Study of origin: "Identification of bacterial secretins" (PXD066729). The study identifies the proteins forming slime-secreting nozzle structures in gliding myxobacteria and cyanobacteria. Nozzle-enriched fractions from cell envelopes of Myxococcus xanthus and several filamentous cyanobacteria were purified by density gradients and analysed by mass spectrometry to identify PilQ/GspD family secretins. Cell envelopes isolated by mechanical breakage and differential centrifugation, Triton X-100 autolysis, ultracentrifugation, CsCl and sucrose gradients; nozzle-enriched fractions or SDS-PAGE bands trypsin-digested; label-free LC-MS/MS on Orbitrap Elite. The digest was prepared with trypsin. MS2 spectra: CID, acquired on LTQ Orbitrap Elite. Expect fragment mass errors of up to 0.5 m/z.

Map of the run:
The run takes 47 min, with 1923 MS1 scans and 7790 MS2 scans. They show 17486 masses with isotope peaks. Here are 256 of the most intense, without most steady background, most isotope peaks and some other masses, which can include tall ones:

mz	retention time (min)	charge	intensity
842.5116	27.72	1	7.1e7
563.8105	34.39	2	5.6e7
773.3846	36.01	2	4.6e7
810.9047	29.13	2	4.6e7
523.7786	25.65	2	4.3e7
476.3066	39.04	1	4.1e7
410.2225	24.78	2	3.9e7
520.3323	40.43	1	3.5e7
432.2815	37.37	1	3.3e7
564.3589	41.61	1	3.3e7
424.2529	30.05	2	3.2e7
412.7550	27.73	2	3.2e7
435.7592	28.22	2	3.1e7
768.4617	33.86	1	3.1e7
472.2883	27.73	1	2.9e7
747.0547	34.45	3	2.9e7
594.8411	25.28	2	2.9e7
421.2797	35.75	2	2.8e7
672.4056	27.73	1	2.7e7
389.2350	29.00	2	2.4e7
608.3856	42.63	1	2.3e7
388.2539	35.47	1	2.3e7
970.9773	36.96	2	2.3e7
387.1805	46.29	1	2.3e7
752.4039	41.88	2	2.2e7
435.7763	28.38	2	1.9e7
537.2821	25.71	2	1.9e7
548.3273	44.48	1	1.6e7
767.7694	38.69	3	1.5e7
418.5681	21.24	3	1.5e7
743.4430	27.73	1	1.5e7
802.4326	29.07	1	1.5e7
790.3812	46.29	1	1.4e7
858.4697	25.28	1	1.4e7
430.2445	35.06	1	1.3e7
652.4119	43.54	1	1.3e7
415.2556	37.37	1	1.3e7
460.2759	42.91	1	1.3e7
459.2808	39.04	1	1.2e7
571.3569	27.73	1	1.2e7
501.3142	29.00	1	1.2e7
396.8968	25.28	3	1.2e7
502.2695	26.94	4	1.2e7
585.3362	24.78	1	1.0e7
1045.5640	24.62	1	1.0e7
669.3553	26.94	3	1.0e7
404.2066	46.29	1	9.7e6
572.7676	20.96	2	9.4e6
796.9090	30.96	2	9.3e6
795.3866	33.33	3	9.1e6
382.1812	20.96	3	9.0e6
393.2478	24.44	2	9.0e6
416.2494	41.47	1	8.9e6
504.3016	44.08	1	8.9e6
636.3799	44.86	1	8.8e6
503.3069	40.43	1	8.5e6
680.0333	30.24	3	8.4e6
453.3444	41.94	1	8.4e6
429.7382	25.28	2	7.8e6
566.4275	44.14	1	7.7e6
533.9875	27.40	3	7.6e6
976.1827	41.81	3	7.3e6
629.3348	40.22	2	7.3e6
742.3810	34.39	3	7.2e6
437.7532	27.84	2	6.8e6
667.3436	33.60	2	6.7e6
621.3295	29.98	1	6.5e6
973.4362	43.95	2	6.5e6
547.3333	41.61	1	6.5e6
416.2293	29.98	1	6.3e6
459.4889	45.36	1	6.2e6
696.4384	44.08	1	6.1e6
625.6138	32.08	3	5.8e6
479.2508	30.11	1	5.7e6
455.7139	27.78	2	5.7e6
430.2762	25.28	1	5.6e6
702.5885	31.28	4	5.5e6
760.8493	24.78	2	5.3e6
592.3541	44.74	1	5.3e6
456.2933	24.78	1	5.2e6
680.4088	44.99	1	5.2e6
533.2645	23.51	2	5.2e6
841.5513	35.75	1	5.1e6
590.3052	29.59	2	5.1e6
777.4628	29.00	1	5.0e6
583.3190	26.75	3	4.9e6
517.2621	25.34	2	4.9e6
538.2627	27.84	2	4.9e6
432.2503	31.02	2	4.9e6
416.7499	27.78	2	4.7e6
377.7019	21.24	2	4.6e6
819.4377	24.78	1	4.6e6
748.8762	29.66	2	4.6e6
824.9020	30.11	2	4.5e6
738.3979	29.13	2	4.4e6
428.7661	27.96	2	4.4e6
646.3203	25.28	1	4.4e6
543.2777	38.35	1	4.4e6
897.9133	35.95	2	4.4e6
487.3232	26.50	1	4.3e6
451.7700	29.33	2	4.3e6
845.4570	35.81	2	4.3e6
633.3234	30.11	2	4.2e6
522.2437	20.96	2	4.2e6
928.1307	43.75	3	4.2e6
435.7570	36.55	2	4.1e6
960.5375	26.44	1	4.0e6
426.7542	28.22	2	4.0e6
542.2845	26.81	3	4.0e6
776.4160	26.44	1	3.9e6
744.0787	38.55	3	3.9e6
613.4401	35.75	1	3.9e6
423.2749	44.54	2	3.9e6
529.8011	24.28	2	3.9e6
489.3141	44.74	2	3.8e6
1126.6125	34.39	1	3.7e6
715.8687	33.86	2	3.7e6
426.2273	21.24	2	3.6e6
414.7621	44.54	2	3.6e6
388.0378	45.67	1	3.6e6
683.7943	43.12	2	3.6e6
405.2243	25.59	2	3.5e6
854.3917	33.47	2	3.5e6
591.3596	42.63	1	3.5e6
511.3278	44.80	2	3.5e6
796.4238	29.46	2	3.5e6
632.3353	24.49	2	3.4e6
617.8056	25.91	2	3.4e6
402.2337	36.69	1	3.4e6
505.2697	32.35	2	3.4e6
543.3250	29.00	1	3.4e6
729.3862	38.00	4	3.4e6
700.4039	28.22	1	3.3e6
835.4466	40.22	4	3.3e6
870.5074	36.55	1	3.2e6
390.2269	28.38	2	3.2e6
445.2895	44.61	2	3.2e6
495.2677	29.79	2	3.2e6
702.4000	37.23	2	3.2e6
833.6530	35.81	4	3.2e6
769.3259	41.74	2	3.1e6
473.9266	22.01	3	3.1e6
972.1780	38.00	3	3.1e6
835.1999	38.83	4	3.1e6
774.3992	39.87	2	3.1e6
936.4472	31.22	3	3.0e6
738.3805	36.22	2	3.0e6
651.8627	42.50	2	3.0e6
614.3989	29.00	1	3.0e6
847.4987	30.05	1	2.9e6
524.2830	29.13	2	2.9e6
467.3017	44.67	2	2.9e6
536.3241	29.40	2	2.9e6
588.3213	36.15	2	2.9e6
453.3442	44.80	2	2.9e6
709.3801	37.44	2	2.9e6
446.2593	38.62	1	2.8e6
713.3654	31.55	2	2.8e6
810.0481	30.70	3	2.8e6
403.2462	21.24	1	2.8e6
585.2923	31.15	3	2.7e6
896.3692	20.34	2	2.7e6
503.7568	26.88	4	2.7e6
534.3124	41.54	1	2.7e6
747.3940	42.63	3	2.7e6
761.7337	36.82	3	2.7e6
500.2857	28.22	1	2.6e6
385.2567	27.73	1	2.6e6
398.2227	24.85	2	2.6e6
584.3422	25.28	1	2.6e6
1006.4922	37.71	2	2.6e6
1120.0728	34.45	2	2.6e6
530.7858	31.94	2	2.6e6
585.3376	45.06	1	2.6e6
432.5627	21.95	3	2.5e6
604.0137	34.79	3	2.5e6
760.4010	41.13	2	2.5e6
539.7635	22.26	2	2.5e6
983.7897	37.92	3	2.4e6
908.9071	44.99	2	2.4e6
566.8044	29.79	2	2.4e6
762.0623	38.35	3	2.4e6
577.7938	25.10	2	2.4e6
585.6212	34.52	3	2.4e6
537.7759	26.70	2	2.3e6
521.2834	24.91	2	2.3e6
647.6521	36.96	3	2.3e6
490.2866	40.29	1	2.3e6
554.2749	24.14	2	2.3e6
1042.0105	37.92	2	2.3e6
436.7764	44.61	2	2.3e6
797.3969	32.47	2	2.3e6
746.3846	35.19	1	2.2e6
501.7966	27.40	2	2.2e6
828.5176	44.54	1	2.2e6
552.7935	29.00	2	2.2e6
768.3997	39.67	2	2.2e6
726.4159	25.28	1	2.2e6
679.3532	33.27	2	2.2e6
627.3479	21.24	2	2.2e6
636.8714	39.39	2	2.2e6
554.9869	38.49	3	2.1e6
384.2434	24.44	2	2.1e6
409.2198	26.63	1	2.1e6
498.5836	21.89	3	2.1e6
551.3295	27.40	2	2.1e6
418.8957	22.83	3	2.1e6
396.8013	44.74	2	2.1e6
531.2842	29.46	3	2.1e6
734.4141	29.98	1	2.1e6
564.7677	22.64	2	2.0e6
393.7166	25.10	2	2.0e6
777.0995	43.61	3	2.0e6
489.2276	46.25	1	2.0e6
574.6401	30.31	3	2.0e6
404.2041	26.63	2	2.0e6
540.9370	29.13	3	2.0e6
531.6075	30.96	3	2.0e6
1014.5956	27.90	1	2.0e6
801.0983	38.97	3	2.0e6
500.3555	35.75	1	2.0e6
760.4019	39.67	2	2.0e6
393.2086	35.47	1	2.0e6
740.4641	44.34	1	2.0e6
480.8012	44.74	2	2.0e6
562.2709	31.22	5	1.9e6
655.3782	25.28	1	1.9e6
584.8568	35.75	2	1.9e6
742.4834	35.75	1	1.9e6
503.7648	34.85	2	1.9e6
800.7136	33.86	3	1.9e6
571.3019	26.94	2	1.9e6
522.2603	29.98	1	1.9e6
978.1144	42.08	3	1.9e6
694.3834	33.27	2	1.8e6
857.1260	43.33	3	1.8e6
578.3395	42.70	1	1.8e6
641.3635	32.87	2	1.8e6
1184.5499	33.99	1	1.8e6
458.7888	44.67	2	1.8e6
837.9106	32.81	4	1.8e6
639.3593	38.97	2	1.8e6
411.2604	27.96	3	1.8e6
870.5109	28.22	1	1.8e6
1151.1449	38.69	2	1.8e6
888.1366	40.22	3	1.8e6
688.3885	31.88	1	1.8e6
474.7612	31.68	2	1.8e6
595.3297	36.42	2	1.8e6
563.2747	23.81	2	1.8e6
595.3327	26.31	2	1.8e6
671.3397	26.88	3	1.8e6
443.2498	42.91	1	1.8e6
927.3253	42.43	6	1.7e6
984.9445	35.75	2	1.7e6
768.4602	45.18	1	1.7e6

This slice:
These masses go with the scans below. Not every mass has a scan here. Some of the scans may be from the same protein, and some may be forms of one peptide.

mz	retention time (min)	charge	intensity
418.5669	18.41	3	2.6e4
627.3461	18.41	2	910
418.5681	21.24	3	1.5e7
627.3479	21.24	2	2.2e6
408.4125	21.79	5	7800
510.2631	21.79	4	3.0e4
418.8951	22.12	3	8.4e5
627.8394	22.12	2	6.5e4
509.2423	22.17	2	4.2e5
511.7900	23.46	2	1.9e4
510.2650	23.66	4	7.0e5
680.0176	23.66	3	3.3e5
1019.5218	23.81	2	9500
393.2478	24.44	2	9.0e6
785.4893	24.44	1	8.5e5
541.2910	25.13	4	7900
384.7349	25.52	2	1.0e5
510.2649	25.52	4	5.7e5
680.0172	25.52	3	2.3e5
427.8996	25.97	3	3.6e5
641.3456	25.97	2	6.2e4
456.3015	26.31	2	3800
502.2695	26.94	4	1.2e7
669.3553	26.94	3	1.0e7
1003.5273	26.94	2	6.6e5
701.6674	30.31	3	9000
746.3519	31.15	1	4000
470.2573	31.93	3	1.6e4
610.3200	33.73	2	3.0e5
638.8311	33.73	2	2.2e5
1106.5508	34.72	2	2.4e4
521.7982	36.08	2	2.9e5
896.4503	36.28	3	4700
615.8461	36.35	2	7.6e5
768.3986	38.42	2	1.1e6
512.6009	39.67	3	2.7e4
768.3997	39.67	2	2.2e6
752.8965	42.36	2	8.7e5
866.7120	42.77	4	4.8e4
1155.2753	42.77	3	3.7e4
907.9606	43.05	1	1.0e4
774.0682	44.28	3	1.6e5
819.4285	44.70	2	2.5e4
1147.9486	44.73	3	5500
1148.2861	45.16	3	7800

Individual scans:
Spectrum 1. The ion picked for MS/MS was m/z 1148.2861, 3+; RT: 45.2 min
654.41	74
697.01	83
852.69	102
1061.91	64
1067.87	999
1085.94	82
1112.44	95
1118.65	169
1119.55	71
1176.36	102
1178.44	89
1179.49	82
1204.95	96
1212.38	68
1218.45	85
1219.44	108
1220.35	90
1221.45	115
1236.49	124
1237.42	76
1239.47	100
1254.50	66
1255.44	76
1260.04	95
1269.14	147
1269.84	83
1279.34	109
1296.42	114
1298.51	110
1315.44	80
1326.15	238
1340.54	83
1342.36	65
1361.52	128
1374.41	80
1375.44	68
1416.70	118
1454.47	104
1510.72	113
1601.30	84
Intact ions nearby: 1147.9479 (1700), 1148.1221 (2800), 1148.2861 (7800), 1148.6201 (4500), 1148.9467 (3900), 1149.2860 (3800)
Matches:
1) GLAPPVSVALEGQSQQAVTVTSLADVAVVHLNDR selected as M+1 (moderate)
Source protein: Lipoprotein (MXAN_5683, Q1D0K2, Myxococcus xanthus), if the peptide is right
Identified fragments: 654.41: y5; 852.69: y7; 1067.87: y31^3; 1112.44: y21^2; 1176.36: y22^2; 1204.95: y23^2; 1219.44: b13; 1220.35: b13+i; 1260.04: b26^2 or y24-H2O^2; 1269.14: y24^2; 1326.15: y25^2; 1361.52: y26^2; 1416.70: b15-H2O; 1454.47: y28^2 or b30-H2O^2; 1601.30: y31^2

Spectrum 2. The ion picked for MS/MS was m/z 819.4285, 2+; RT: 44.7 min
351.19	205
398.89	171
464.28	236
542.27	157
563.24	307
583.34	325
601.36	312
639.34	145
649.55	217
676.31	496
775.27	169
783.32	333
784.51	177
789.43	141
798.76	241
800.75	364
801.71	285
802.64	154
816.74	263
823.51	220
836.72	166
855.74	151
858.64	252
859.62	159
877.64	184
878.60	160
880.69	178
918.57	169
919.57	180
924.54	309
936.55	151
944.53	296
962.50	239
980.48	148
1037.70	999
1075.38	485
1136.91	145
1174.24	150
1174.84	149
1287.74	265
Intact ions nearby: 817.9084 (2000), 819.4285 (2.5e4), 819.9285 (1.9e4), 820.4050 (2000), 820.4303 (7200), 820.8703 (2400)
Matches:
1) SDELGVLTFLVLNAM(ox) (very high)
Source protein: Lipoprotein (MXAN_5683, Q1D0K2, Myxococcus xanthus)
Identified fragments: 351.19: y3; 464.28: y4; 563.24: y5; 583.34: b6-H2O; 601.36: b6; 676.31: y6; 823.51: y7; 924.54: y8; 944.53: b9-H2O; 962.50: b9; 1037.70: y9; 1287.74: b12

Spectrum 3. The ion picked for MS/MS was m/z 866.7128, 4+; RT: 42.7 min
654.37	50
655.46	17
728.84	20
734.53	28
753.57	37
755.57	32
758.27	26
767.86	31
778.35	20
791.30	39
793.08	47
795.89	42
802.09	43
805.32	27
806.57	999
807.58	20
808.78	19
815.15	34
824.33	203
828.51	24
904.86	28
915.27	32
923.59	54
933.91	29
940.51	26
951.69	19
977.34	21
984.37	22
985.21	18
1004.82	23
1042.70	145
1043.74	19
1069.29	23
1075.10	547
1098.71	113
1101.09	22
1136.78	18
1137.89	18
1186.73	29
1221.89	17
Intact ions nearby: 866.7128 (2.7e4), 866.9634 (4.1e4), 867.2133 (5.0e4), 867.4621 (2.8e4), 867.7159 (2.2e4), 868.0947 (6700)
Matches: no peptide assigned

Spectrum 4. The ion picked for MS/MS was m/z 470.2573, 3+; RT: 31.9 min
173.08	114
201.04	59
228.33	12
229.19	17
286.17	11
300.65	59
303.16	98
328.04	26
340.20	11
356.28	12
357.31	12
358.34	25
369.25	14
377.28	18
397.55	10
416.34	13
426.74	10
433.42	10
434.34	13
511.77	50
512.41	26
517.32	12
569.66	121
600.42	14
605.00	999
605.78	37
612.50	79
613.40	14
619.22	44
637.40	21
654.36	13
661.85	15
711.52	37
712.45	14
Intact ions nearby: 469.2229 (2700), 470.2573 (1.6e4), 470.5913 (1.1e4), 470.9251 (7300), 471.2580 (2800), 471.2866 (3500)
Matches:
1) SLADVAVVHLNDR (very high)
Source protein: Lipoprotein (MXAN_5683, Q1D0K2, Myxococcus xanthus)
Identified fragments: 173.08: a2; 201.04: b2; 511.77: y9^2; 569.66: y10^2; 605.00: y11^2; 637.40: y5-NH3

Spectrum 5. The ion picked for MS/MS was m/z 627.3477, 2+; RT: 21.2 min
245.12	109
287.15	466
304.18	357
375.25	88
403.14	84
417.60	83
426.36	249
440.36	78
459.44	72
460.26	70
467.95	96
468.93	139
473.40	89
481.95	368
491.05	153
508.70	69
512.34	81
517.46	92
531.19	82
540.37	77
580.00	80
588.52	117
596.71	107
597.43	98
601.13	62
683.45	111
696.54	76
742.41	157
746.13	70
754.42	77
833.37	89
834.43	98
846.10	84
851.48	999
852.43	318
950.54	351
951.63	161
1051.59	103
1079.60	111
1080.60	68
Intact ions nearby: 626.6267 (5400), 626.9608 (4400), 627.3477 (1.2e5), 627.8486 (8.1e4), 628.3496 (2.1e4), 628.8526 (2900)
Matches:
1) FRVPAGNHTVR (very high)
Source protein: Lipoprotein (MXAN_5683, Q1D0K2, Myxococcus xanthus)
Identified fragments: 287.15: b2-NH3; 304.18: b2; 375.25: y3 or a3; 403.14: b3; 426.36: y8^2; 440.36: b8^2; 481.95: b9-H2O^2; 512.34: y4; 540.37: b10^2; 683.45: y6; 742.41: b7; 754.42: y7; 833.37: y8-H2O; 834.43: y8-NH3; 851.48: y8; 852.43: y8+i; 950.54: y9; 951.63: y9+i; 1051.59: a10; 1079.60: b10; 1080.60: b10+i

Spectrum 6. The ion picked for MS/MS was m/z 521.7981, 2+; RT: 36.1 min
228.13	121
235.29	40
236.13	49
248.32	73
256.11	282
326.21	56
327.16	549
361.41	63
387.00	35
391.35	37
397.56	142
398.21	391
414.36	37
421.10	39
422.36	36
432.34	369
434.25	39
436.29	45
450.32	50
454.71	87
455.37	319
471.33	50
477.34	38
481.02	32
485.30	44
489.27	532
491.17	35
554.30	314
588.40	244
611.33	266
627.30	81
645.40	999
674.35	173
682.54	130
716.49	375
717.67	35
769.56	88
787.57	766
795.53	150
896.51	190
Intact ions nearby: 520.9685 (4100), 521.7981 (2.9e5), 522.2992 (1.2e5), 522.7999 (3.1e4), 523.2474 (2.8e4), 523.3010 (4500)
Matches:
1) (fo)-AGVAAGVGALTK (high)
Source protein: Lipoprotein (MXAN_5683, Q1D0K2, Myxococcus xanthus)
Identified fragments: 228.13: a3; 248.32: y2; 256.11: b3; 327.16: b4; 361.41: y3; 398.21: b5; 414.36: y4-H2O; 432.34: y4; 455.37: b6; 471.33: y5-H2O; 489.27: y5; 554.30: b7; 588.40: y6; 611.33: b8; 645.40: y7; 682.54: b9; 716.49: y8; 717.67: y8+i; 769.56: y9-H2O; 787.57: y9; 795.53: b10; 896.51: b11

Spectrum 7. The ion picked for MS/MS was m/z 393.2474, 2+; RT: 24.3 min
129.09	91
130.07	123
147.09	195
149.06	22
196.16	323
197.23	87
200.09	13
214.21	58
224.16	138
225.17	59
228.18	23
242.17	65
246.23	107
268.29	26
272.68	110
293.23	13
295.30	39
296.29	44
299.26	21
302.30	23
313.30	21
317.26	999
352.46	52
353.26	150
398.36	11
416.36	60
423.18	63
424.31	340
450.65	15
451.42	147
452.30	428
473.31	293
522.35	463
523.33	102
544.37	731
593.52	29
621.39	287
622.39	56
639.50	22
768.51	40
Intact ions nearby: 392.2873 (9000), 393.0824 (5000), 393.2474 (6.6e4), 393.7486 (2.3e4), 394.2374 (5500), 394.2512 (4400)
Matches:
1) QLAGVAVK (very high)
Source protein: Lipoprotein (MXAN_5683, Q1D0K2, Myxococcus xanthus)
Identified fragments: 129.09: y1-H2O; 130.07: y1-NH3; 147.09: y1; 214.21: a2; 224.16: b2-H2O; 228.18: y2-H2O; 242.17: b2; 246.23: y2; 272.68: y6^2; 295.30: b3-H2O; 296.29: b3-NH3; 299.26: y3-H2O; 313.30: b3; 317.26: y3; 353.26: b4-NH3; 416.36: y4; 451.42: b5-H2O; 452.30: b5-NH3; 473.31: y5; 522.35: b6-H2O; 544.37: y6; 621.39: b7-H2O; 639.50: b7

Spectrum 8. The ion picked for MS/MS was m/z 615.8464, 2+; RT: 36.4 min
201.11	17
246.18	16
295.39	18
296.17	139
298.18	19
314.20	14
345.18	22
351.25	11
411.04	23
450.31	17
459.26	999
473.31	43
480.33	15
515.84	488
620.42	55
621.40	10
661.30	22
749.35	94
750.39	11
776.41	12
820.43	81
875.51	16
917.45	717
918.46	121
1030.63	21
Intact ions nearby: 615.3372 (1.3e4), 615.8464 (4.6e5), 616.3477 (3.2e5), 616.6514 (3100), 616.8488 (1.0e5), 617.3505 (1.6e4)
Matches:
1) LSLPAEFQVAR (very high)
Source protein: Lipoprotein (MXAN_5683, Q1D0K2, Myxococcus xanthus)
Identified fragments: 201.11: b2; 246.18: y2; 296.17: b3-H2O; 314.20: b3; 345.18: y3; 411.04: y7^2; 459.26: y8^2; 473.31: y4; 515.84: y9^2; 620.42: y5; 621.40: y5+i; 749.35: y6; 750.39: y6+i; 820.43: y7; 917.45: y8; 918.46: y8+i; 1030.63: y9

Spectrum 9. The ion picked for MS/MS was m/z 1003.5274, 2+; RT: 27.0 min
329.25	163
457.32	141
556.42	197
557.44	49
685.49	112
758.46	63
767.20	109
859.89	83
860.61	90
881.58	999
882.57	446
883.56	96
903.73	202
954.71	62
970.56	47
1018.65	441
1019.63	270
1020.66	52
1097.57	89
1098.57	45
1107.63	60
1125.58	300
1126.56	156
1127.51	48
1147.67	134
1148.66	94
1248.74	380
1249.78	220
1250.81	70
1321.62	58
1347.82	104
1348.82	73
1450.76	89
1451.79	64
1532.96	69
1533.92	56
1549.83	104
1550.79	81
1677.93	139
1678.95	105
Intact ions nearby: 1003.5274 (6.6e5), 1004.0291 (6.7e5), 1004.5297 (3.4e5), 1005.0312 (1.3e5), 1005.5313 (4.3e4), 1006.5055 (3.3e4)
Matches:
1) VTSWGQVTEHPVEVKPGR (very high)
Source protein: Lipoprotein (MXAN_5683, Q1D0K2, Myxococcus xanthus)
Identified fragments: 329.25: y3; 457.32: y4; 556.42: y5; 557.44: y5+i; 685.49: y6; 758.46: b7; 767.20: y14^2; 859.89: y15^2; 881.58: y8; 882.57: y8+i; 903.73: y16^2; 970.56: b9-H2O; 1018.65: y9; 1019.63: y9+i; 1097.57: a10; 1107.63: b10-H2O; 1125.58: b10; 1126.56: b10+i; 1147.67: y10; 1148.66: y10+i; 1248.74: y11; 1249.78: y11+i; 1321.62: b12; 1347.82: y12; 1348.82: y12+i; 1450.76: b13; 1451.79: b13+i; 1532.96: y14; 1533.92: y14+i; 1549.83: b14; 1550.79: b14+i; 1677.93: b15; 1678.95: b15+i

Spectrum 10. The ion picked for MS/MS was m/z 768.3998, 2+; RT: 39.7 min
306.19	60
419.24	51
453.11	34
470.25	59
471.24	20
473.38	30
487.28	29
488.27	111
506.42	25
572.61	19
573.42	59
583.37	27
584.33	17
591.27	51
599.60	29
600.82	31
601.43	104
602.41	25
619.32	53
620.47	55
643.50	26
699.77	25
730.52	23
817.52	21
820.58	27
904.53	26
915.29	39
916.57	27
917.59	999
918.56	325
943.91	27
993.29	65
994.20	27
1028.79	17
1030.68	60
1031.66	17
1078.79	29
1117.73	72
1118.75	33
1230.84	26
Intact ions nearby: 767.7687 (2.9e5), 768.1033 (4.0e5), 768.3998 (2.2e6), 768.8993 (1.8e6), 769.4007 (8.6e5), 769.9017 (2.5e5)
Against scan 8, this peptide measures about 305.11 Da heavier. Shared peaks include scan 8's y4, y5, y7, y8 and y9. Moved by the same mass: scan 8's b2 to 506.42 (b4 here), b3 to 619.32 (b5 here).
Matches:
1) SW(diox)LSLPAEFQVAR (high)
Source protein: Lipoprotein (MXAN_5683, Q1D0K2, Myxococcus xanthus)
Identified fragments: 306.19: b2; 419.24: b3; 473.38: y4; 488.27: b4-H2O; 506.42: b4; 601.43: b5-H2O; 619.32: b5; 620.47: y5; 820.58: y7; 916.57: b8; 917.59: y8; 918.56: y8+i; 1030.68: y9; 1031.66: y9+i; 1117.73: y10; 1118.75: y10+i; 1230.84: y11

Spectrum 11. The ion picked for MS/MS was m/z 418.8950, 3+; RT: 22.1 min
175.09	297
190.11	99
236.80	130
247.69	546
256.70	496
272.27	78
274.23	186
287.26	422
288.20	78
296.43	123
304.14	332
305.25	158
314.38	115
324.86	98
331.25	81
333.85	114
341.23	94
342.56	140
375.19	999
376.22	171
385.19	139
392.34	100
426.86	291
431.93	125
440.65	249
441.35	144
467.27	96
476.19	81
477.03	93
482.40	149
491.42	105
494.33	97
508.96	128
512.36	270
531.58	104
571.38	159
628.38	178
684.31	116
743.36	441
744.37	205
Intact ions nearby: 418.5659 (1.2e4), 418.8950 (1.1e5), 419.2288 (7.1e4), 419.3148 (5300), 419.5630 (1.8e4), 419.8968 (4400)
Compared with scan 5, this peptide measures about 0.98 Da heavier. The peaks in common include scan 5's b2, b8^2, y4 and y8^2.
Matches:
1) FRVPAGN(deam)HTVR (very high)
Source protein: Lipoprotein (MXAN_5683, Q1D0K2, Myxococcus xanthus)
Identified fragments: 175.09: y1; 256.70: y4^2; 274.23: y2; 304.14: b2; 314.38: y5^2; 342.56: y6^2; 375.19: y3; 376.22: y3+i; 385.19: b3-H2O; 426.86: y8^2; 440.65: b8^2; 476.19: y9^2; 491.42: b9^2; 512.36: y4; 571.38: b5; 628.38: b6; 684.31: y6; 743.36: b7; 744.37: b7+i

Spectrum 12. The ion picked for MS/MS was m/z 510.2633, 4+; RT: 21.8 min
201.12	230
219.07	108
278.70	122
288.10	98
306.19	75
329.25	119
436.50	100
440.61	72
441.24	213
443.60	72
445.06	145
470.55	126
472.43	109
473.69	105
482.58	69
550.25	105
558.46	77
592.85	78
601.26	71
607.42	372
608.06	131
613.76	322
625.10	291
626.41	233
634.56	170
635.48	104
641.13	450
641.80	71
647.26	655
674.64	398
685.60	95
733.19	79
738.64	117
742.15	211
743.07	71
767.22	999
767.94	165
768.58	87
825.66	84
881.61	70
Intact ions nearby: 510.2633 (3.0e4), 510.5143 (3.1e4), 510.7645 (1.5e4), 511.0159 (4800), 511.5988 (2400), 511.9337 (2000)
Relative to scan 9, the neutral mass is about 31.98 Da heavier. The peaks in common include scan 9's y3, y6, y8 and y14^2.
Matches:
1) VTSW(diox)GQVTEHPVEVKPGR (high)
Source protein: Lipoprotein (MXAN_5683, Q1D0K2, Myxococcus xanthus)
Identified fragments: 201.12: b2; 278.70: y5^2; 288.10: b3; 329.25: y3; 441.24: y8^2; 613.76: y16^3; 625.10: y11^2; 647.26: y17^3; 674.64: y12^2; 685.60: y6; 738.64: y13^2; 742.15: b13^2; 767.22: y14^2; 881.61: y8

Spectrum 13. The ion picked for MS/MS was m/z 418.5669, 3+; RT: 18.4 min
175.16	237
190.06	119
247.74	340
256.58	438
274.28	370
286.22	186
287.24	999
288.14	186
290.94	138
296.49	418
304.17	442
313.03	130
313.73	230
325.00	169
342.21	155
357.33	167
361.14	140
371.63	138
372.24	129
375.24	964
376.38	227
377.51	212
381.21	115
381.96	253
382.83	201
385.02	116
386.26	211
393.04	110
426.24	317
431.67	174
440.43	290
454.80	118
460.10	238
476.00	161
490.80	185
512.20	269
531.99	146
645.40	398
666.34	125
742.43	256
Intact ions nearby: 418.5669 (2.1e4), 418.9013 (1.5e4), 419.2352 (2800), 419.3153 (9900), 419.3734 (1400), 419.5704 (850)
Same neutral mass as scan 5, in a different charge state, but 3 min earlier. Shared peaks include that scan's b2, b7, b8^2, y4 and y8^2.
Matches:
1) FRVPAGNHTVR (very high)
Source protein: Lipoprotein (MXAN_5683, Q1D0K2, Myxococcus xanthus)
Identified fragments: 175.16: y1; 256.58: y4^2; 274.28: y2; 286.22: b5^2 or b2-H2O; 304.17: b2; 313.73: y5^2; 342.21: y6^2; 371.63: b7^2; 375.24: y3; 376.38: y3+i; 386.26: b3-NH3; 426.24: y8^2; 440.43: b8^2; 476.00: y9^2; 490.80: b9^2; 512.20: y4; 666.34: y6-NH3; 742.43: b7

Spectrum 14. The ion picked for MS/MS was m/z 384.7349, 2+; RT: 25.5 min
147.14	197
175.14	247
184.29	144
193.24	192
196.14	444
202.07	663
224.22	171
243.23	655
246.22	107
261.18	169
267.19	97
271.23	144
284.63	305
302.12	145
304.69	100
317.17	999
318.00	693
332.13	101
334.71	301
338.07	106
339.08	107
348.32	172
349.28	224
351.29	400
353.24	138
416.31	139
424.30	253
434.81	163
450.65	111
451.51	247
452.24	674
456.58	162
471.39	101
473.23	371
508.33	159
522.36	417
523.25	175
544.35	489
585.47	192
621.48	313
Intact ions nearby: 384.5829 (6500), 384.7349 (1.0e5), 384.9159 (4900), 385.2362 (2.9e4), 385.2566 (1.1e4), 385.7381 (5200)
Relative to scan 7, this peptide measures about 17.03 Da lighter. The peaks in common include that scan's y1, y2, y3, y4, y5 and y6.
Matches:
1) (pyro)-QLAGVAVK (very high)
Source protein: Lipoprotein (MXAN_5683, Q1D0K2, Myxococcus xanthus)
Identified fragments: 147.14: y1; 246.22: y2; 317.17: y3; 353.24: b4; 416.31: y4; 452.24: b5; 473.23: y5; 544.35: y6

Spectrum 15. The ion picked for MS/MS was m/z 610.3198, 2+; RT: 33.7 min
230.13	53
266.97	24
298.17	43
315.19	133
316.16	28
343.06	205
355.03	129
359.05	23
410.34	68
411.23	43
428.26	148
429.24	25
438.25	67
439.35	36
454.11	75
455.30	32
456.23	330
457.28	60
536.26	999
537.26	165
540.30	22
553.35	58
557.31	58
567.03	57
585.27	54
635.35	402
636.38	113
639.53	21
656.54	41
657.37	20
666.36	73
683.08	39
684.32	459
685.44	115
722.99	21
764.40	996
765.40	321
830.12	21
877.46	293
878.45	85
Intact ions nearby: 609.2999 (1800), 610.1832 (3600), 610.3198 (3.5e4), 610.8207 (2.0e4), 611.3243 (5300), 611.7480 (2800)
Matches:
1) GGDLIEVPTYR (very high)
Source protein: Lipoprotein (MXAN_5683, Q1D0K2, Myxococcus xanthus)
Identified fragments: 230.13: b3; 315.19: a4; 343.06: b4; 428.26: a5; 438.25: b5-H2O; 456.23: b5; 457.28: b5+i; 536.26: y4; 537.26: y4+i; 553.35: y9^2; 557.31: a6; 585.27: b6; 635.35: y5; 636.38: y5+i; 666.36: b7-H2O; 684.32: b7; 685.44: b7+i; 764.40: y6; 765.40: y6+i; 877.46: y7; 878.45: y7+i

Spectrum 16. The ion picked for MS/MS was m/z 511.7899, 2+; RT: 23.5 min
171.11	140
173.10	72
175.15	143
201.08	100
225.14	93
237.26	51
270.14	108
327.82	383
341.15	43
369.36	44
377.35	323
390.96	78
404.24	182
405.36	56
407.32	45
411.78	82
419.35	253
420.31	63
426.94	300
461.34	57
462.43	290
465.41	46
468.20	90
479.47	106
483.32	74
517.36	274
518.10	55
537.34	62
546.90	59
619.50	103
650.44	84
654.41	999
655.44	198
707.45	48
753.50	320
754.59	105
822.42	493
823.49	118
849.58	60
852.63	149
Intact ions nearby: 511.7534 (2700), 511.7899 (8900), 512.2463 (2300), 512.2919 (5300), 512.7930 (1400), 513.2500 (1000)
Matches:
1) VAVVHLNDR (very high)
Source protein: Lipoprotein (MXAN_5683, Q1D0K2, Myxococcus xanthus)
Identified fragments: 171.11: b2; 175.15: y1; 270.14: b3; 327.82: y5^2; 369.36: b4; 377.35: y6^2; 404.24: y3; 405.36: y3+i; 426.94: y7^2; 462.43: y8^2; 517.36: y4; 619.50: b6; 654.41: y5; 655.44: y5+i; 753.50: y6; 754.59: y6+i; 852.63: y7

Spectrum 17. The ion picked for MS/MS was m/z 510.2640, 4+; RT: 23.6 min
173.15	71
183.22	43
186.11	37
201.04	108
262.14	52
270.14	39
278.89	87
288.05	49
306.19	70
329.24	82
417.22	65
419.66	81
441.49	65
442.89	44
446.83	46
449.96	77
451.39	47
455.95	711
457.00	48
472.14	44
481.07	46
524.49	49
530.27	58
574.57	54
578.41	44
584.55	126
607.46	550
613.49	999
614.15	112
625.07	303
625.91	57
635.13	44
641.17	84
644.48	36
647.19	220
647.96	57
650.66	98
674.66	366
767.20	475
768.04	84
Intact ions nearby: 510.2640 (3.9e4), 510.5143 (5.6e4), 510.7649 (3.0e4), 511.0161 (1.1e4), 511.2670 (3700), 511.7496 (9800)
The same precursor as scan 12, but 2 min later. Shared peaks include that scan's b3, y3, y5^2, y11^2, y12^2, y14^2, y16^3 and y17^3.
Matches:
1) VTSW(diox)GQVTEHPVEVKPGR (high)
Source protein: Lipoprotein (MXAN_5683, Q1D0K2, Myxococcus xanthus)
Identified fragments: 173.15: a2; 201.04: b2; 270.14: b3-H2O; 278.89: y5^2; 288.05: b3; 329.24: y3; 574.57: y10^2; 584.55: y15^3; 613.49: y16^3; 625.07: y11^2; 641.17: y17-H2O^3; 647.19: y17^3; 674.66: y12^2; 767.20: y14^2

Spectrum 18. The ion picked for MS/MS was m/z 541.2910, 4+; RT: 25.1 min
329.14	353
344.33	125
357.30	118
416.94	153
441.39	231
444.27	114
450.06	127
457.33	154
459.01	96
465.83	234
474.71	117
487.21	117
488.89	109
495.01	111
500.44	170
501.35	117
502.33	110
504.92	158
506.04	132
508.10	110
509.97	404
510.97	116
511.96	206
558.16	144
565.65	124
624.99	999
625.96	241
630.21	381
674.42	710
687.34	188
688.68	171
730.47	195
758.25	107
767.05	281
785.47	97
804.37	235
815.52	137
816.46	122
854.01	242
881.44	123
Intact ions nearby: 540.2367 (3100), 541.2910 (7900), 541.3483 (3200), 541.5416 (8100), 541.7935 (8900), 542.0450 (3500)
Against scan 9, this peptide measures about 156.09 Da heavier. Recurring here: that scan's y3, y4, y8 and y14^2.
Matches:
1) RVTSWGQVTEHPVEVKPGR (very high)
Source protein: Lipoprotein (MXAN_5683, Q1D0K2, Myxococcus xanthus)
Identified fragments: 329.14: y3; 344.33: b6^2; 357.30: b3; 441.39: y8^2; 444.27: b4; 457.33: y4; 509.97: y9^2; 624.99: y11^2; 630.21: b5; 674.42: y12^2; 687.34: b6; 767.05: y14^2; 815.52: b7; 881.44: y8

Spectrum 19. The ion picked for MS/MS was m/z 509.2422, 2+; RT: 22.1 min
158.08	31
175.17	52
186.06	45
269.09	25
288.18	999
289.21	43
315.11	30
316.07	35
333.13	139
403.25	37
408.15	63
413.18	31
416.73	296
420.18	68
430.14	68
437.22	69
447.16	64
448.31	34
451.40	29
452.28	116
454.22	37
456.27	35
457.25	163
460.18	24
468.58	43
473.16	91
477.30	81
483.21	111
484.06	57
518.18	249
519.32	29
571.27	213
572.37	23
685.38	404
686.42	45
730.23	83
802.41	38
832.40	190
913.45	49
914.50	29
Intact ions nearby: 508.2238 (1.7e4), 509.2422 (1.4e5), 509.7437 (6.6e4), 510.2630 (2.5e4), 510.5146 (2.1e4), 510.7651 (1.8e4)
Matches:
1) NAM(ox)NAPDLR (very high)
Source protein: Lipoprotein (MXAN_5683, Q1D0K2, Myxococcus xanthus)
Identified fragments: 175.17: y1; 186.06: b2; 288.18: y2; 315.11: b3-H2O; 316.07: b3-NH3; 333.13: b3; 403.25: y3; 416.73: y7^2; 430.14: b4-NH3; 447.16: b4; 452.28: y8^2; 483.21: y4-NH3; 518.18: b5; 519.32: b5+i; 571.27: y5; 572.37: y5+i; 685.38: y6; 686.42: y6+i; 730.23: b7; 832.40: y7

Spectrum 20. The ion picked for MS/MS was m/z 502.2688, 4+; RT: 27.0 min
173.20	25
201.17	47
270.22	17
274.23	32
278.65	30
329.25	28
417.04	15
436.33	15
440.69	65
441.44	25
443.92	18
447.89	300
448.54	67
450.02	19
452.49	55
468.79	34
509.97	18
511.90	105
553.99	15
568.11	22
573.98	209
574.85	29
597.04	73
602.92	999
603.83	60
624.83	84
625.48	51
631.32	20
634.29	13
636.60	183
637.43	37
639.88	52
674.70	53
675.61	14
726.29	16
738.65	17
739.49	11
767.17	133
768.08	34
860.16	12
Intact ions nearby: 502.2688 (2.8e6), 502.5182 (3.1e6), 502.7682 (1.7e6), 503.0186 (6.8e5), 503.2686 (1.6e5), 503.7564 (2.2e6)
Against scan 12, this peptide measures about 31.98 Da lighter. The peaks in common include scan 12's b2, y3, y5^2, y11^2, y12^2 and y14^2. Moved by the same mass, divided by the ion's charge: scan 12's y17^3 to 636.60.
Matches:
1) VTSWGQVTEHPVEVKPGR (very high)
Source protein: Lipoprotein (MXAN_5683, Q1D0K2, Myxococcus xanthus)
Identified fragments: 173.20: a2; 201.17: b2; 278.65: y5^2; 329.25: y3; 511.90: y14^3; 573.98: y15^3; 602.92: y16^3 or b11-H2O^2; 624.83: y11^2; 631.32: a6; 636.60: y17^3; 674.70: y12^2; 767.17: y14^2

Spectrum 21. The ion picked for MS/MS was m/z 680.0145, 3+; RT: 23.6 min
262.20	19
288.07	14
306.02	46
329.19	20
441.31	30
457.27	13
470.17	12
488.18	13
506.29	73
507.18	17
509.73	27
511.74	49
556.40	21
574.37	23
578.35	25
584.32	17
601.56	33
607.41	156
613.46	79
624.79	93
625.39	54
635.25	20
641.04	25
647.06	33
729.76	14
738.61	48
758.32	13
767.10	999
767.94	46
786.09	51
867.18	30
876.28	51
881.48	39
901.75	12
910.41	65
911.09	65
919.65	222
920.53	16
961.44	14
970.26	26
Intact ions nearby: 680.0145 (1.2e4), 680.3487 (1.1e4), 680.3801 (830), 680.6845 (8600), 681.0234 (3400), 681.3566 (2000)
The same neutral mass as scan 12, at another charge, but 2 min later. The peaks in common include that scan's y3, y8, y8^2, y11^2, y13^2 and y14^2.
Matches:
1) VTSW(diox)GQVTEHPVEVKPGR (high)
Source protein: Lipoprotein (MXAN_5683, Q1D0K2, Myxococcus xanthus)
Identified fragments: 329.19: y3; 441.31: y8^2; 506.29: b4; 507.18: b4+i; 509.73: y9^2; 556.40: y5; 574.37: y10^2; 607.41: y16-H2O^3; 624.79: y11^2; 738.61: y13^2; 767.10: y14^2; 876.28: y15^2; 881.48: y8; 919.65: y16^2; 970.26: y17^2

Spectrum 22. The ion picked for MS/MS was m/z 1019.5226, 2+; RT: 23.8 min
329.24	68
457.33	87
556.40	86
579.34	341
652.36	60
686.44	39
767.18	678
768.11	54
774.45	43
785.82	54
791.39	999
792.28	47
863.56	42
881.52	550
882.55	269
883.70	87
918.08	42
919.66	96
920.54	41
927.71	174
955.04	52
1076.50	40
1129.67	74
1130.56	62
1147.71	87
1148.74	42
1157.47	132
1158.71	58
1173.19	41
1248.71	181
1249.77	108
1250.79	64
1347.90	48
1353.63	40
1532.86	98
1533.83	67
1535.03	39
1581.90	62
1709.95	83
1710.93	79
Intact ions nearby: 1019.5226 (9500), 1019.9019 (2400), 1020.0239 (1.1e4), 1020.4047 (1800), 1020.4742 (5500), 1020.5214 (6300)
The same neutral mass as scan 12, at another charge, but 2 min later. The peaks in common include scan 12's y3, y8 and y14^2.
Matches:
1) VTSW(diox)GQVTEHPVEVKPGR (high)
Source protein: Lipoprotein (MXAN_5683, Q1D0K2, Myxococcus xanthus)
Identified fragments: 329.24: y3; 457.33: y4; 556.40: y5; 579.34: b10^2; 767.18: y14^2; 791.39: b14^2; 881.52: y8; 882.55: y8+i; 919.66: y16^2; 1147.71: y10; 1148.74: y10+i; 1157.47: b10; 1248.71: y11; 1249.77: y11+i; 1347.90: y12; 1353.63: b12; 1532.86: y14; 1533.83: y14+i; 1581.90: b14; 1709.95: b15; 1710.93: b15+i

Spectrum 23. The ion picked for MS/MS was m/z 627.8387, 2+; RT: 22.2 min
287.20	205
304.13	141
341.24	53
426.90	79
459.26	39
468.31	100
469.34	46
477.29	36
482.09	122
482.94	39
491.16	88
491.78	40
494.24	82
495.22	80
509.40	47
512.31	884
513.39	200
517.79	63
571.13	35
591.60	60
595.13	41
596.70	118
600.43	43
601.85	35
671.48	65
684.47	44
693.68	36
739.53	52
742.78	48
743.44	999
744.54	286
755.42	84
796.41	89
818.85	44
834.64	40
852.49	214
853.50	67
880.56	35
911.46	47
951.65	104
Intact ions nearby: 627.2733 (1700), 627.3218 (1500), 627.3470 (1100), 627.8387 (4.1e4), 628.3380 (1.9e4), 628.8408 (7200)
Same neutral mass as scan 11, in a different charge state and at about the same time. The peaks in common include that scan's b2, b7, y4, y6 and y8^2.
Matches:
1) FRVPAGN(deam)HTVR (very high)
Source protein: Lipoprotein (MXAN_5683, Q1D0K2, Myxococcus xanthus)
Identified fragments: 287.20: b2-NH3; 304.13: b2; 426.90: y8^2; 494.24: y4-H2O; 512.31: y4; 513.39: y4+i; 600.43: a6; 684.47: y6; 743.44: b7; 744.54: b7+i; 755.42: y7; 852.49: y8; 853.50: y8+i; 880.56: b8; 951.65: y9

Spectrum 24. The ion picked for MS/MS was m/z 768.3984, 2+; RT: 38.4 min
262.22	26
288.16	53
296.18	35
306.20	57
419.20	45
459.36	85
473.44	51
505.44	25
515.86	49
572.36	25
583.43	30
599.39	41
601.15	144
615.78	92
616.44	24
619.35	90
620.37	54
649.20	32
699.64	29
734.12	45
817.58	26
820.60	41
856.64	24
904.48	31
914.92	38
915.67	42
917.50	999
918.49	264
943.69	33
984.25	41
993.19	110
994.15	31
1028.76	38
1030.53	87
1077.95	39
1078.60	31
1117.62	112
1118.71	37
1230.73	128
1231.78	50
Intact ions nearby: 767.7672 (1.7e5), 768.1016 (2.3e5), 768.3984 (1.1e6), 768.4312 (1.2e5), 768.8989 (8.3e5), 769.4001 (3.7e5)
Same precursor as scan 10. Recurring here: that scan's b5, y4, y5, y7, y8, y9, y10 and y11.
Matches:
1) SW(diox)LSLPAEFQVAR (high)
Source protein: Lipoprotein (MXAN_5683, Q1D0K2, Myxococcus xanthus)
Identified fragments: 288.16: b2-H2O; 306.20: b2; 419.20: b3; 459.36: y8^2; 473.44: y4; 515.86: y9^2; 615.78: y11^2; 619.35: b5; 620.37: y5; 820.60: y7; 917.50: y8; 918.49: y8+i; 1030.53: y9; 1117.62: y10; 1118.71: y10+i; 1230.73: y11; 1231.78: y11+i

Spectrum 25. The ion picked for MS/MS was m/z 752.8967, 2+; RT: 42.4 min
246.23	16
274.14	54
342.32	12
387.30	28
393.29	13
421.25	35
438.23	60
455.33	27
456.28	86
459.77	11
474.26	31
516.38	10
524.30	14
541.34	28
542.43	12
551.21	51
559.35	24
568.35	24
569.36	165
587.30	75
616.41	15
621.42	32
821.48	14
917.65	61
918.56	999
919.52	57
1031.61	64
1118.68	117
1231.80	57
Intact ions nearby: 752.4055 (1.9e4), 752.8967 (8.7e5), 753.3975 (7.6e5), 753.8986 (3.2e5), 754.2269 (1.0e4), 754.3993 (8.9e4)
Matches:
1) SWLSLPAEFQ(deam)VAR (moderate)
Source protein: Lipoprotein (MXAN_5683, Q1D0K2, Myxococcus xanthus), if the peptide is right
Identified fragments: 274.14: b2; 387.30: b3; 456.28: b4-H2O or y4-H2O; 559.35: a5; 569.36: b5-H2O; 587.30: b5; 621.42: y5; 821.48: y7; 918.56: y8; 919.52: y8+i; 1118.68: y10

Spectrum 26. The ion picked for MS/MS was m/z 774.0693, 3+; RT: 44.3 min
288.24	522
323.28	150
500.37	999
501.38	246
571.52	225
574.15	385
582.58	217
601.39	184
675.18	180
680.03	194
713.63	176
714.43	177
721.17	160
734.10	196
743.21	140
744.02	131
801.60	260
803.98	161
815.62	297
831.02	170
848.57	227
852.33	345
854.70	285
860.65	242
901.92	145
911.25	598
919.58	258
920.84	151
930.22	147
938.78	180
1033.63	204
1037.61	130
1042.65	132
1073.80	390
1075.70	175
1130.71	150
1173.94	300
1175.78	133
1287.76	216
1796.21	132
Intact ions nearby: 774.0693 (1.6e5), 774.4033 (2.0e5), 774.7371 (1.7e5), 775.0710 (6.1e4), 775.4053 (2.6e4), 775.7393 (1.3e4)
Relative to scan 2, this peptide measures about 682.34 Da heavier. Recurring here: scan 2's b6 and b12. Shifted by that mass: that scan's y3 to 1033.63 (y9 here).
Matches:
1) SDELGVLTFLVLNAM(diox)NAPDLR (high)
Source protein: Lipoprotein (MXAN_5683, Q1D0K2, Myxococcus xanthus)
Identified fragments: 288.24: y2; 500.37: y4; 501.38: y4+i; 571.52: y5; 574.15: y10^2; 601.39: b6; 680.03: y12^2; 714.43: b7; 803.98: y14^2; 815.62: b8; 848.57: y7; 860.65: y15^2; 911.25: b17^2; 919.58: y8; 938.78: y17^2; 1033.63: y9; 1073.80: b20^2; 1075.70: b10; 1287.76: b12

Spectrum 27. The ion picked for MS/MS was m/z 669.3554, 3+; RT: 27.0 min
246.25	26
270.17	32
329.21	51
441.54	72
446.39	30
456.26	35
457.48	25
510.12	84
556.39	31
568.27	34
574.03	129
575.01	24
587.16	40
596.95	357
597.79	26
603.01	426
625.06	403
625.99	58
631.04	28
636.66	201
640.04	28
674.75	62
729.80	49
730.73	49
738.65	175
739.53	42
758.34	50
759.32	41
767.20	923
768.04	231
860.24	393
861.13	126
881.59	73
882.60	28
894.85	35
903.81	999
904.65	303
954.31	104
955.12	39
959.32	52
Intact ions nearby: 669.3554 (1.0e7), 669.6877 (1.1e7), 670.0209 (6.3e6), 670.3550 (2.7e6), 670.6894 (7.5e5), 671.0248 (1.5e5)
Same neutral mass as scan 20, in a different charge state and at about the same time. Shared peaks include that scan's y3, y11^2, y14^2 and y17^3.
Matches:
1) VTSWGQVTEHPVEVKPGR (very high)
Source protein: Lipoprotein (MXAN_5683, Q1D0K2, Myxococcus xanthus)
Identified fragments: 270.17: b3-H2O; 329.21: y3; 456.26: b4-H2O; 510.12: y9^2; 556.39: y5; 574.03: y15^3 or y10^2; 603.01: y16^3 or b11-H2O^2; 625.06: y11^2; 636.66: y17^3; 738.65: y13^2; 758.34: b7; 767.20: y14^2; 860.24: y15^2; 881.59: y8; 882.60: y8+i; 903.81: y16^2; 954.31: y17^2

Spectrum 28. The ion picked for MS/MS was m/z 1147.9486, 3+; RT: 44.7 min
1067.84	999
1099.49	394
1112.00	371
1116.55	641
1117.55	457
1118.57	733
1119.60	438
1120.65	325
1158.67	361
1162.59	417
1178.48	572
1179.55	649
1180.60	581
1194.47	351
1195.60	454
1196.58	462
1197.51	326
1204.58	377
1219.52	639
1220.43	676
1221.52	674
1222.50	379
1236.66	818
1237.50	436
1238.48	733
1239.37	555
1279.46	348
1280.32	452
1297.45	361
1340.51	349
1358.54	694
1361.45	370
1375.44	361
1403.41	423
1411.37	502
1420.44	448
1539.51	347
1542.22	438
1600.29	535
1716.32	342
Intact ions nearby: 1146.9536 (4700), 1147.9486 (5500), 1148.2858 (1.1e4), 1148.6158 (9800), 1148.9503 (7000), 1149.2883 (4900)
Matches:
1) GLAPPVSVALEGQSQQAVTVTSLADVAVVHLNDR (low)
Source protein: Lipoprotein (MXAN_5683, Q1D0K2, Myxococcus xanthus), if the peptide is right
Identified fragments: 1112.00: y21^2; 1204.58: y23^2; 1219.52: b13; 1361.45: y26^2

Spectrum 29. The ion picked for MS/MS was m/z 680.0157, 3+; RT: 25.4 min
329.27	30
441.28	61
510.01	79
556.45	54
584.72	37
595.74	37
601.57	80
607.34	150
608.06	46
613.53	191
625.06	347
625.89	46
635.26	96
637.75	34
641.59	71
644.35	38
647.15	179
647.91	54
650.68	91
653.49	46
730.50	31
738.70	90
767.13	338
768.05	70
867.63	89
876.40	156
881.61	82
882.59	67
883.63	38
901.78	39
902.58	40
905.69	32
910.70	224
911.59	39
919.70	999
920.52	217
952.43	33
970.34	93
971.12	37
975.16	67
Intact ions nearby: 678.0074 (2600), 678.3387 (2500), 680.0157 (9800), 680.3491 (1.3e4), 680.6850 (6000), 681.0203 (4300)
Same neutral mass as scan 12, at another charge, but 4 min later. Recurring here: that scan's y3, y8, y8^2, y11^2, y13^2, y14^2, y16^3 and y17^3.
Matches:
1) VTSW(diox)GQVTEHPVEVKPGR (high)
Source protein: Lipoprotein (MXAN_5683, Q1D0K2, Myxococcus xanthus)
Identified fragments: 329.27: y3; 441.28: y8^2; 510.01: y9^2; 556.45: y5; 613.53: y16^3; 625.06: y11^2; 647.15: y17^3; 738.70: y13^2; 767.13: y14^2; 876.40: y15^2; 881.61: y8; 910.70: y16-H2O^2; 919.70: y16^2; 970.34: y17^2

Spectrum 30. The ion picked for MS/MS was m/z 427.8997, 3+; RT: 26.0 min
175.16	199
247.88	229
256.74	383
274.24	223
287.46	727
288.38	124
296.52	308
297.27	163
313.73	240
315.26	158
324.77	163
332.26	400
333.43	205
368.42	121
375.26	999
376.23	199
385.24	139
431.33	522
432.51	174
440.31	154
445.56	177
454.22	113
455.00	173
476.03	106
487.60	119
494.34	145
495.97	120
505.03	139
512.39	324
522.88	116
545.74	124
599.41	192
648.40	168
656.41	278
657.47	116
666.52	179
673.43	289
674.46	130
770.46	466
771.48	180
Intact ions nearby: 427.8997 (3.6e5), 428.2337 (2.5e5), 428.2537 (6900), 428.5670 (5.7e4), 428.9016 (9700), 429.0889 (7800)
Compared with scan 5, this peptide measures about 28.00 Da heavier. Shared peaks include that scan's y4. Moved by the same mass, divided by the ion's charge: that scan's b2 to 332.26, b3 to 431.33, b7 to 770.46, b8^2 to 454.22.
Matches:
1) (fo)-FRVPAGNHTVR (high)
Source protein: Lipoprotein (MXAN_5683, Q1D0K2, Myxococcus xanthus)
Identified fragments: 175.16: y1; 256.74: y4^2; 274.24: y2; 313.73: y5^2; 332.26: b2; 375.26: y3; 376.23: y3+i; 431.33: b3; 432.51: b3+i; 454.22: b8^2; 476.03: y9^2; 494.34: y4-H2O; 495.97: b9-H2O^2; 505.03: b9^2; 512.39: y4; 599.41: b5; 656.41: b6; 657.47: b6+i; 770.46: b7; 771.48: b7+i

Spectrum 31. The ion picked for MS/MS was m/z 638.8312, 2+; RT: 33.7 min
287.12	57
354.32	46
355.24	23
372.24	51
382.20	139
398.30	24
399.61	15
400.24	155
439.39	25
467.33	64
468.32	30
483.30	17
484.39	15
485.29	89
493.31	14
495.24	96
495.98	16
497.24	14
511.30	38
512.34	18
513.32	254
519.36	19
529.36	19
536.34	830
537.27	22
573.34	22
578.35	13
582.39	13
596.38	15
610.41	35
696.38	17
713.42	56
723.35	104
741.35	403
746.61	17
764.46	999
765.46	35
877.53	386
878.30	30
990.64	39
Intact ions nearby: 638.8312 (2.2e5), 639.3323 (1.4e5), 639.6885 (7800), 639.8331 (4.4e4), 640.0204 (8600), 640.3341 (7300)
Against scan 15, the neutral mass is about 57.02 Da heavier. The two peak together, so the shorter may have broken off the longer in the ion source. The peaks in common include scan 15's y4, y6 and y7. Shifted by that mass: scan 15's b3 to 287.12 (b4 here), b4 to 400.24 (b5 here), b5 to 513.32 (b6 here), b7 to 741.35 (b8 here).
Matches:
1) GGGDLIEVPTYR (very high)
Source protein: Lipoprotein (MXAN_5683, Q1D0K2, Myxococcus xanthus)
Identified fragments: 287.12: b4; 372.24: a5; 382.20: b5-H2O; 400.24: b5; 485.29: a6; 495.24: b6-H2O; 513.32: b6; 536.34: y4; 537.27: y4+i; 610.41: y11^2; 713.42: a8; 723.35: b8-H2O; 741.35: b8; 764.46: y6; 765.46: y6+i; 877.53: y7; 990.64: y8

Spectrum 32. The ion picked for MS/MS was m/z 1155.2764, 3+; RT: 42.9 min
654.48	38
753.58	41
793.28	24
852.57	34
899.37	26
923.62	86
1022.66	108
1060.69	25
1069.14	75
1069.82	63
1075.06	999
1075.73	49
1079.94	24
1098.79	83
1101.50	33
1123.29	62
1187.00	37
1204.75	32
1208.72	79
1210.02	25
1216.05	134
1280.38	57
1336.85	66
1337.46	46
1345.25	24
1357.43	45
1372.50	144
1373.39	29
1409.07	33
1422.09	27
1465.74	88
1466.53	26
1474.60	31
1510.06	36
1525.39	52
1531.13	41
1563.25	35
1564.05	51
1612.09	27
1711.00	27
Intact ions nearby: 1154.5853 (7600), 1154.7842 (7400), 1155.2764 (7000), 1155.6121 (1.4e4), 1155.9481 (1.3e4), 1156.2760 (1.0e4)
Matches: no peptide assigned

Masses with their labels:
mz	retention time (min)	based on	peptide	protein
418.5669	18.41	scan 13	FRVPAGNHTVR	Lipoprotein (Q1D0K2)
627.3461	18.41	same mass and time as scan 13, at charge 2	FRVPAGNHTVR	Lipoprotein (Q1D0K2)
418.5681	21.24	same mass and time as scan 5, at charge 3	FRVPAGNHTVR	Lipoprotein (Q1D0K2)
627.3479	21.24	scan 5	FRVPAGNHTVR	Lipoprotein (Q1D0K2)
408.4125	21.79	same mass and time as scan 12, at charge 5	VTSW(diox)GQVTEHPVEVKPGR	Lipoprotein (Q1D0K2)
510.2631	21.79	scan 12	VTSW(diox)GQVTEHPVEVKPGR	Lipoprotein (Q1D0K2)
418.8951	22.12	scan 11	FRVPAGN(deam)HTVR	Lipoprotein (Q1D0K2)
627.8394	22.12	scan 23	FRVPAGN(deam)HTVR	Lipoprotein (Q1D0K2)
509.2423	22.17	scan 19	NAM(ox)NAPDLR	Lipoprotein (Q1D0K2)
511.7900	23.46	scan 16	VAVVHLNDR	Lipoprotein (Q1D0K2)
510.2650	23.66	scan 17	VTSW(diox)GQVTEHPVEVKPGR	Lipoprotein (Q1D0K2)
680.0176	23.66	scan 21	VTSW(diox)GQVTEHPVEVKPGR	Lipoprotein (Q1D0K2)
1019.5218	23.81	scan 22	VTSW(diox)GQVTEHPVEVKPGR	Lipoprotein (Q1D0K2)
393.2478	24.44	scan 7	QLAGVAVK	Lipoprotein (Q1D0K2)
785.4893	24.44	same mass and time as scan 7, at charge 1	QLAGVAVK	Lipoprotein (Q1D0K2)
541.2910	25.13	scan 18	RVTSWGQVTEHPVEVKPGR	Lipoprotein (Q1D0K2)
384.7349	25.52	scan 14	(pyro)-QLAGVAVK	Lipoprotein (Q1D0K2)
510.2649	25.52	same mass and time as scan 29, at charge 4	VTSW(diox)GQVTEHPVEVKPGR	Lipoprotein (Q1D0K2)
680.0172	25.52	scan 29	VTSW(diox)GQVTEHPVEVKPGR	Lipoprotein (Q1D0K2)
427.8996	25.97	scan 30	(fo)-FRVPAGNHTVR	Lipoprotein (Q1D0K2)
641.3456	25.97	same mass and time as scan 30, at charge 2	(fo)-FRVPAGNHTVR	Lipoprotein (Q1D0K2)
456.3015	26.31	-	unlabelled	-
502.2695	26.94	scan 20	VTSWGQVTEHPVEVKPGR	Lipoprotein (Q1D0K2)
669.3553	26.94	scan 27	VTSWGQVTEHPVEVKPGR	Lipoprotein (Q1D0K2)
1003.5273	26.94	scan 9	VTSWGQVTEHPVEVKPGR	Lipoprotein (Q1D0K2)
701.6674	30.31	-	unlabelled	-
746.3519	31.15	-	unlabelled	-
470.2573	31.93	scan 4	SLADVAVVHLNDR	Lipoprotein (Q1D0K2)
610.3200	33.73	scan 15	GGDLIEVPTYR	Lipoprotein (Q1D0K2)
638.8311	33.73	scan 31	GGGDLIEVPTYR	Lipoprotein (Q1D0K2)
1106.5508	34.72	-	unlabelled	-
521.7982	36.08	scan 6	(fo)-AGVAAGVGALTK	Lipoprotein (Q1D0K2)
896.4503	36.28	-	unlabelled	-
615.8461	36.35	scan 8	LSLPAEFQVAR	Lipoprotein (Q1D0K2)
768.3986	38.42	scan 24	SW(diox)LSLPAEFQVAR	Lipoprotein (Q1D0K2)
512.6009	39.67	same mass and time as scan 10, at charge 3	SW(diox)LSLPAEFQVAR	Lipoprotein (Q1D0K2)
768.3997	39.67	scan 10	SW(diox)LSLPAEFQVAR	Lipoprotein (Q1D0K2)
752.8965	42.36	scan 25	SWLSLPAEFQ(deam)VAR (uncertain)	Lipoprotein (Q1D0K2), if the peptide is right
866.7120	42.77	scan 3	unlabelled	-
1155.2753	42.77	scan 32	unlabelled	-
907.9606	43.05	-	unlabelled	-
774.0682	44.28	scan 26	SDELGVLTFLVLNAM(diox)NAPDLR	Lipoprotein (Q1D0K2)
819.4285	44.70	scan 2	SDELGVLTFLVLNAM(ox)	Lipoprotein (Q1D0K2)
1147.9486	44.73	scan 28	GLAPPVSVALEGQSQQAVTVTSLADVAVVHLNDR (uncertain)	Lipoprotein (Q1D0K2), if the peptide is right
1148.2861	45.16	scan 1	GLAPPVSVALEGQSQQAVTVTSLADVAVVHLNDR selected as M+1 (uncertain)	Lipoprotein (Q1D0K2), if the peptide is right

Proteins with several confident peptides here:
- Scans 2, 4, 5, 6, 7, 8, 9, 10, 11, 12, 13, 14, 15, 16, 17, 18, 19, 20, 21, 22, 23, 24, 26, 27, 29, 30 and 31: 14 peptides of Lipoprotein (MXAN_5683, Q1D0K2, Myxococcus xanthus). These scans cover residues 272-283, 307-319 and 327-409 of its 418 residues. Scans 1, 25 and 28 may belong here too.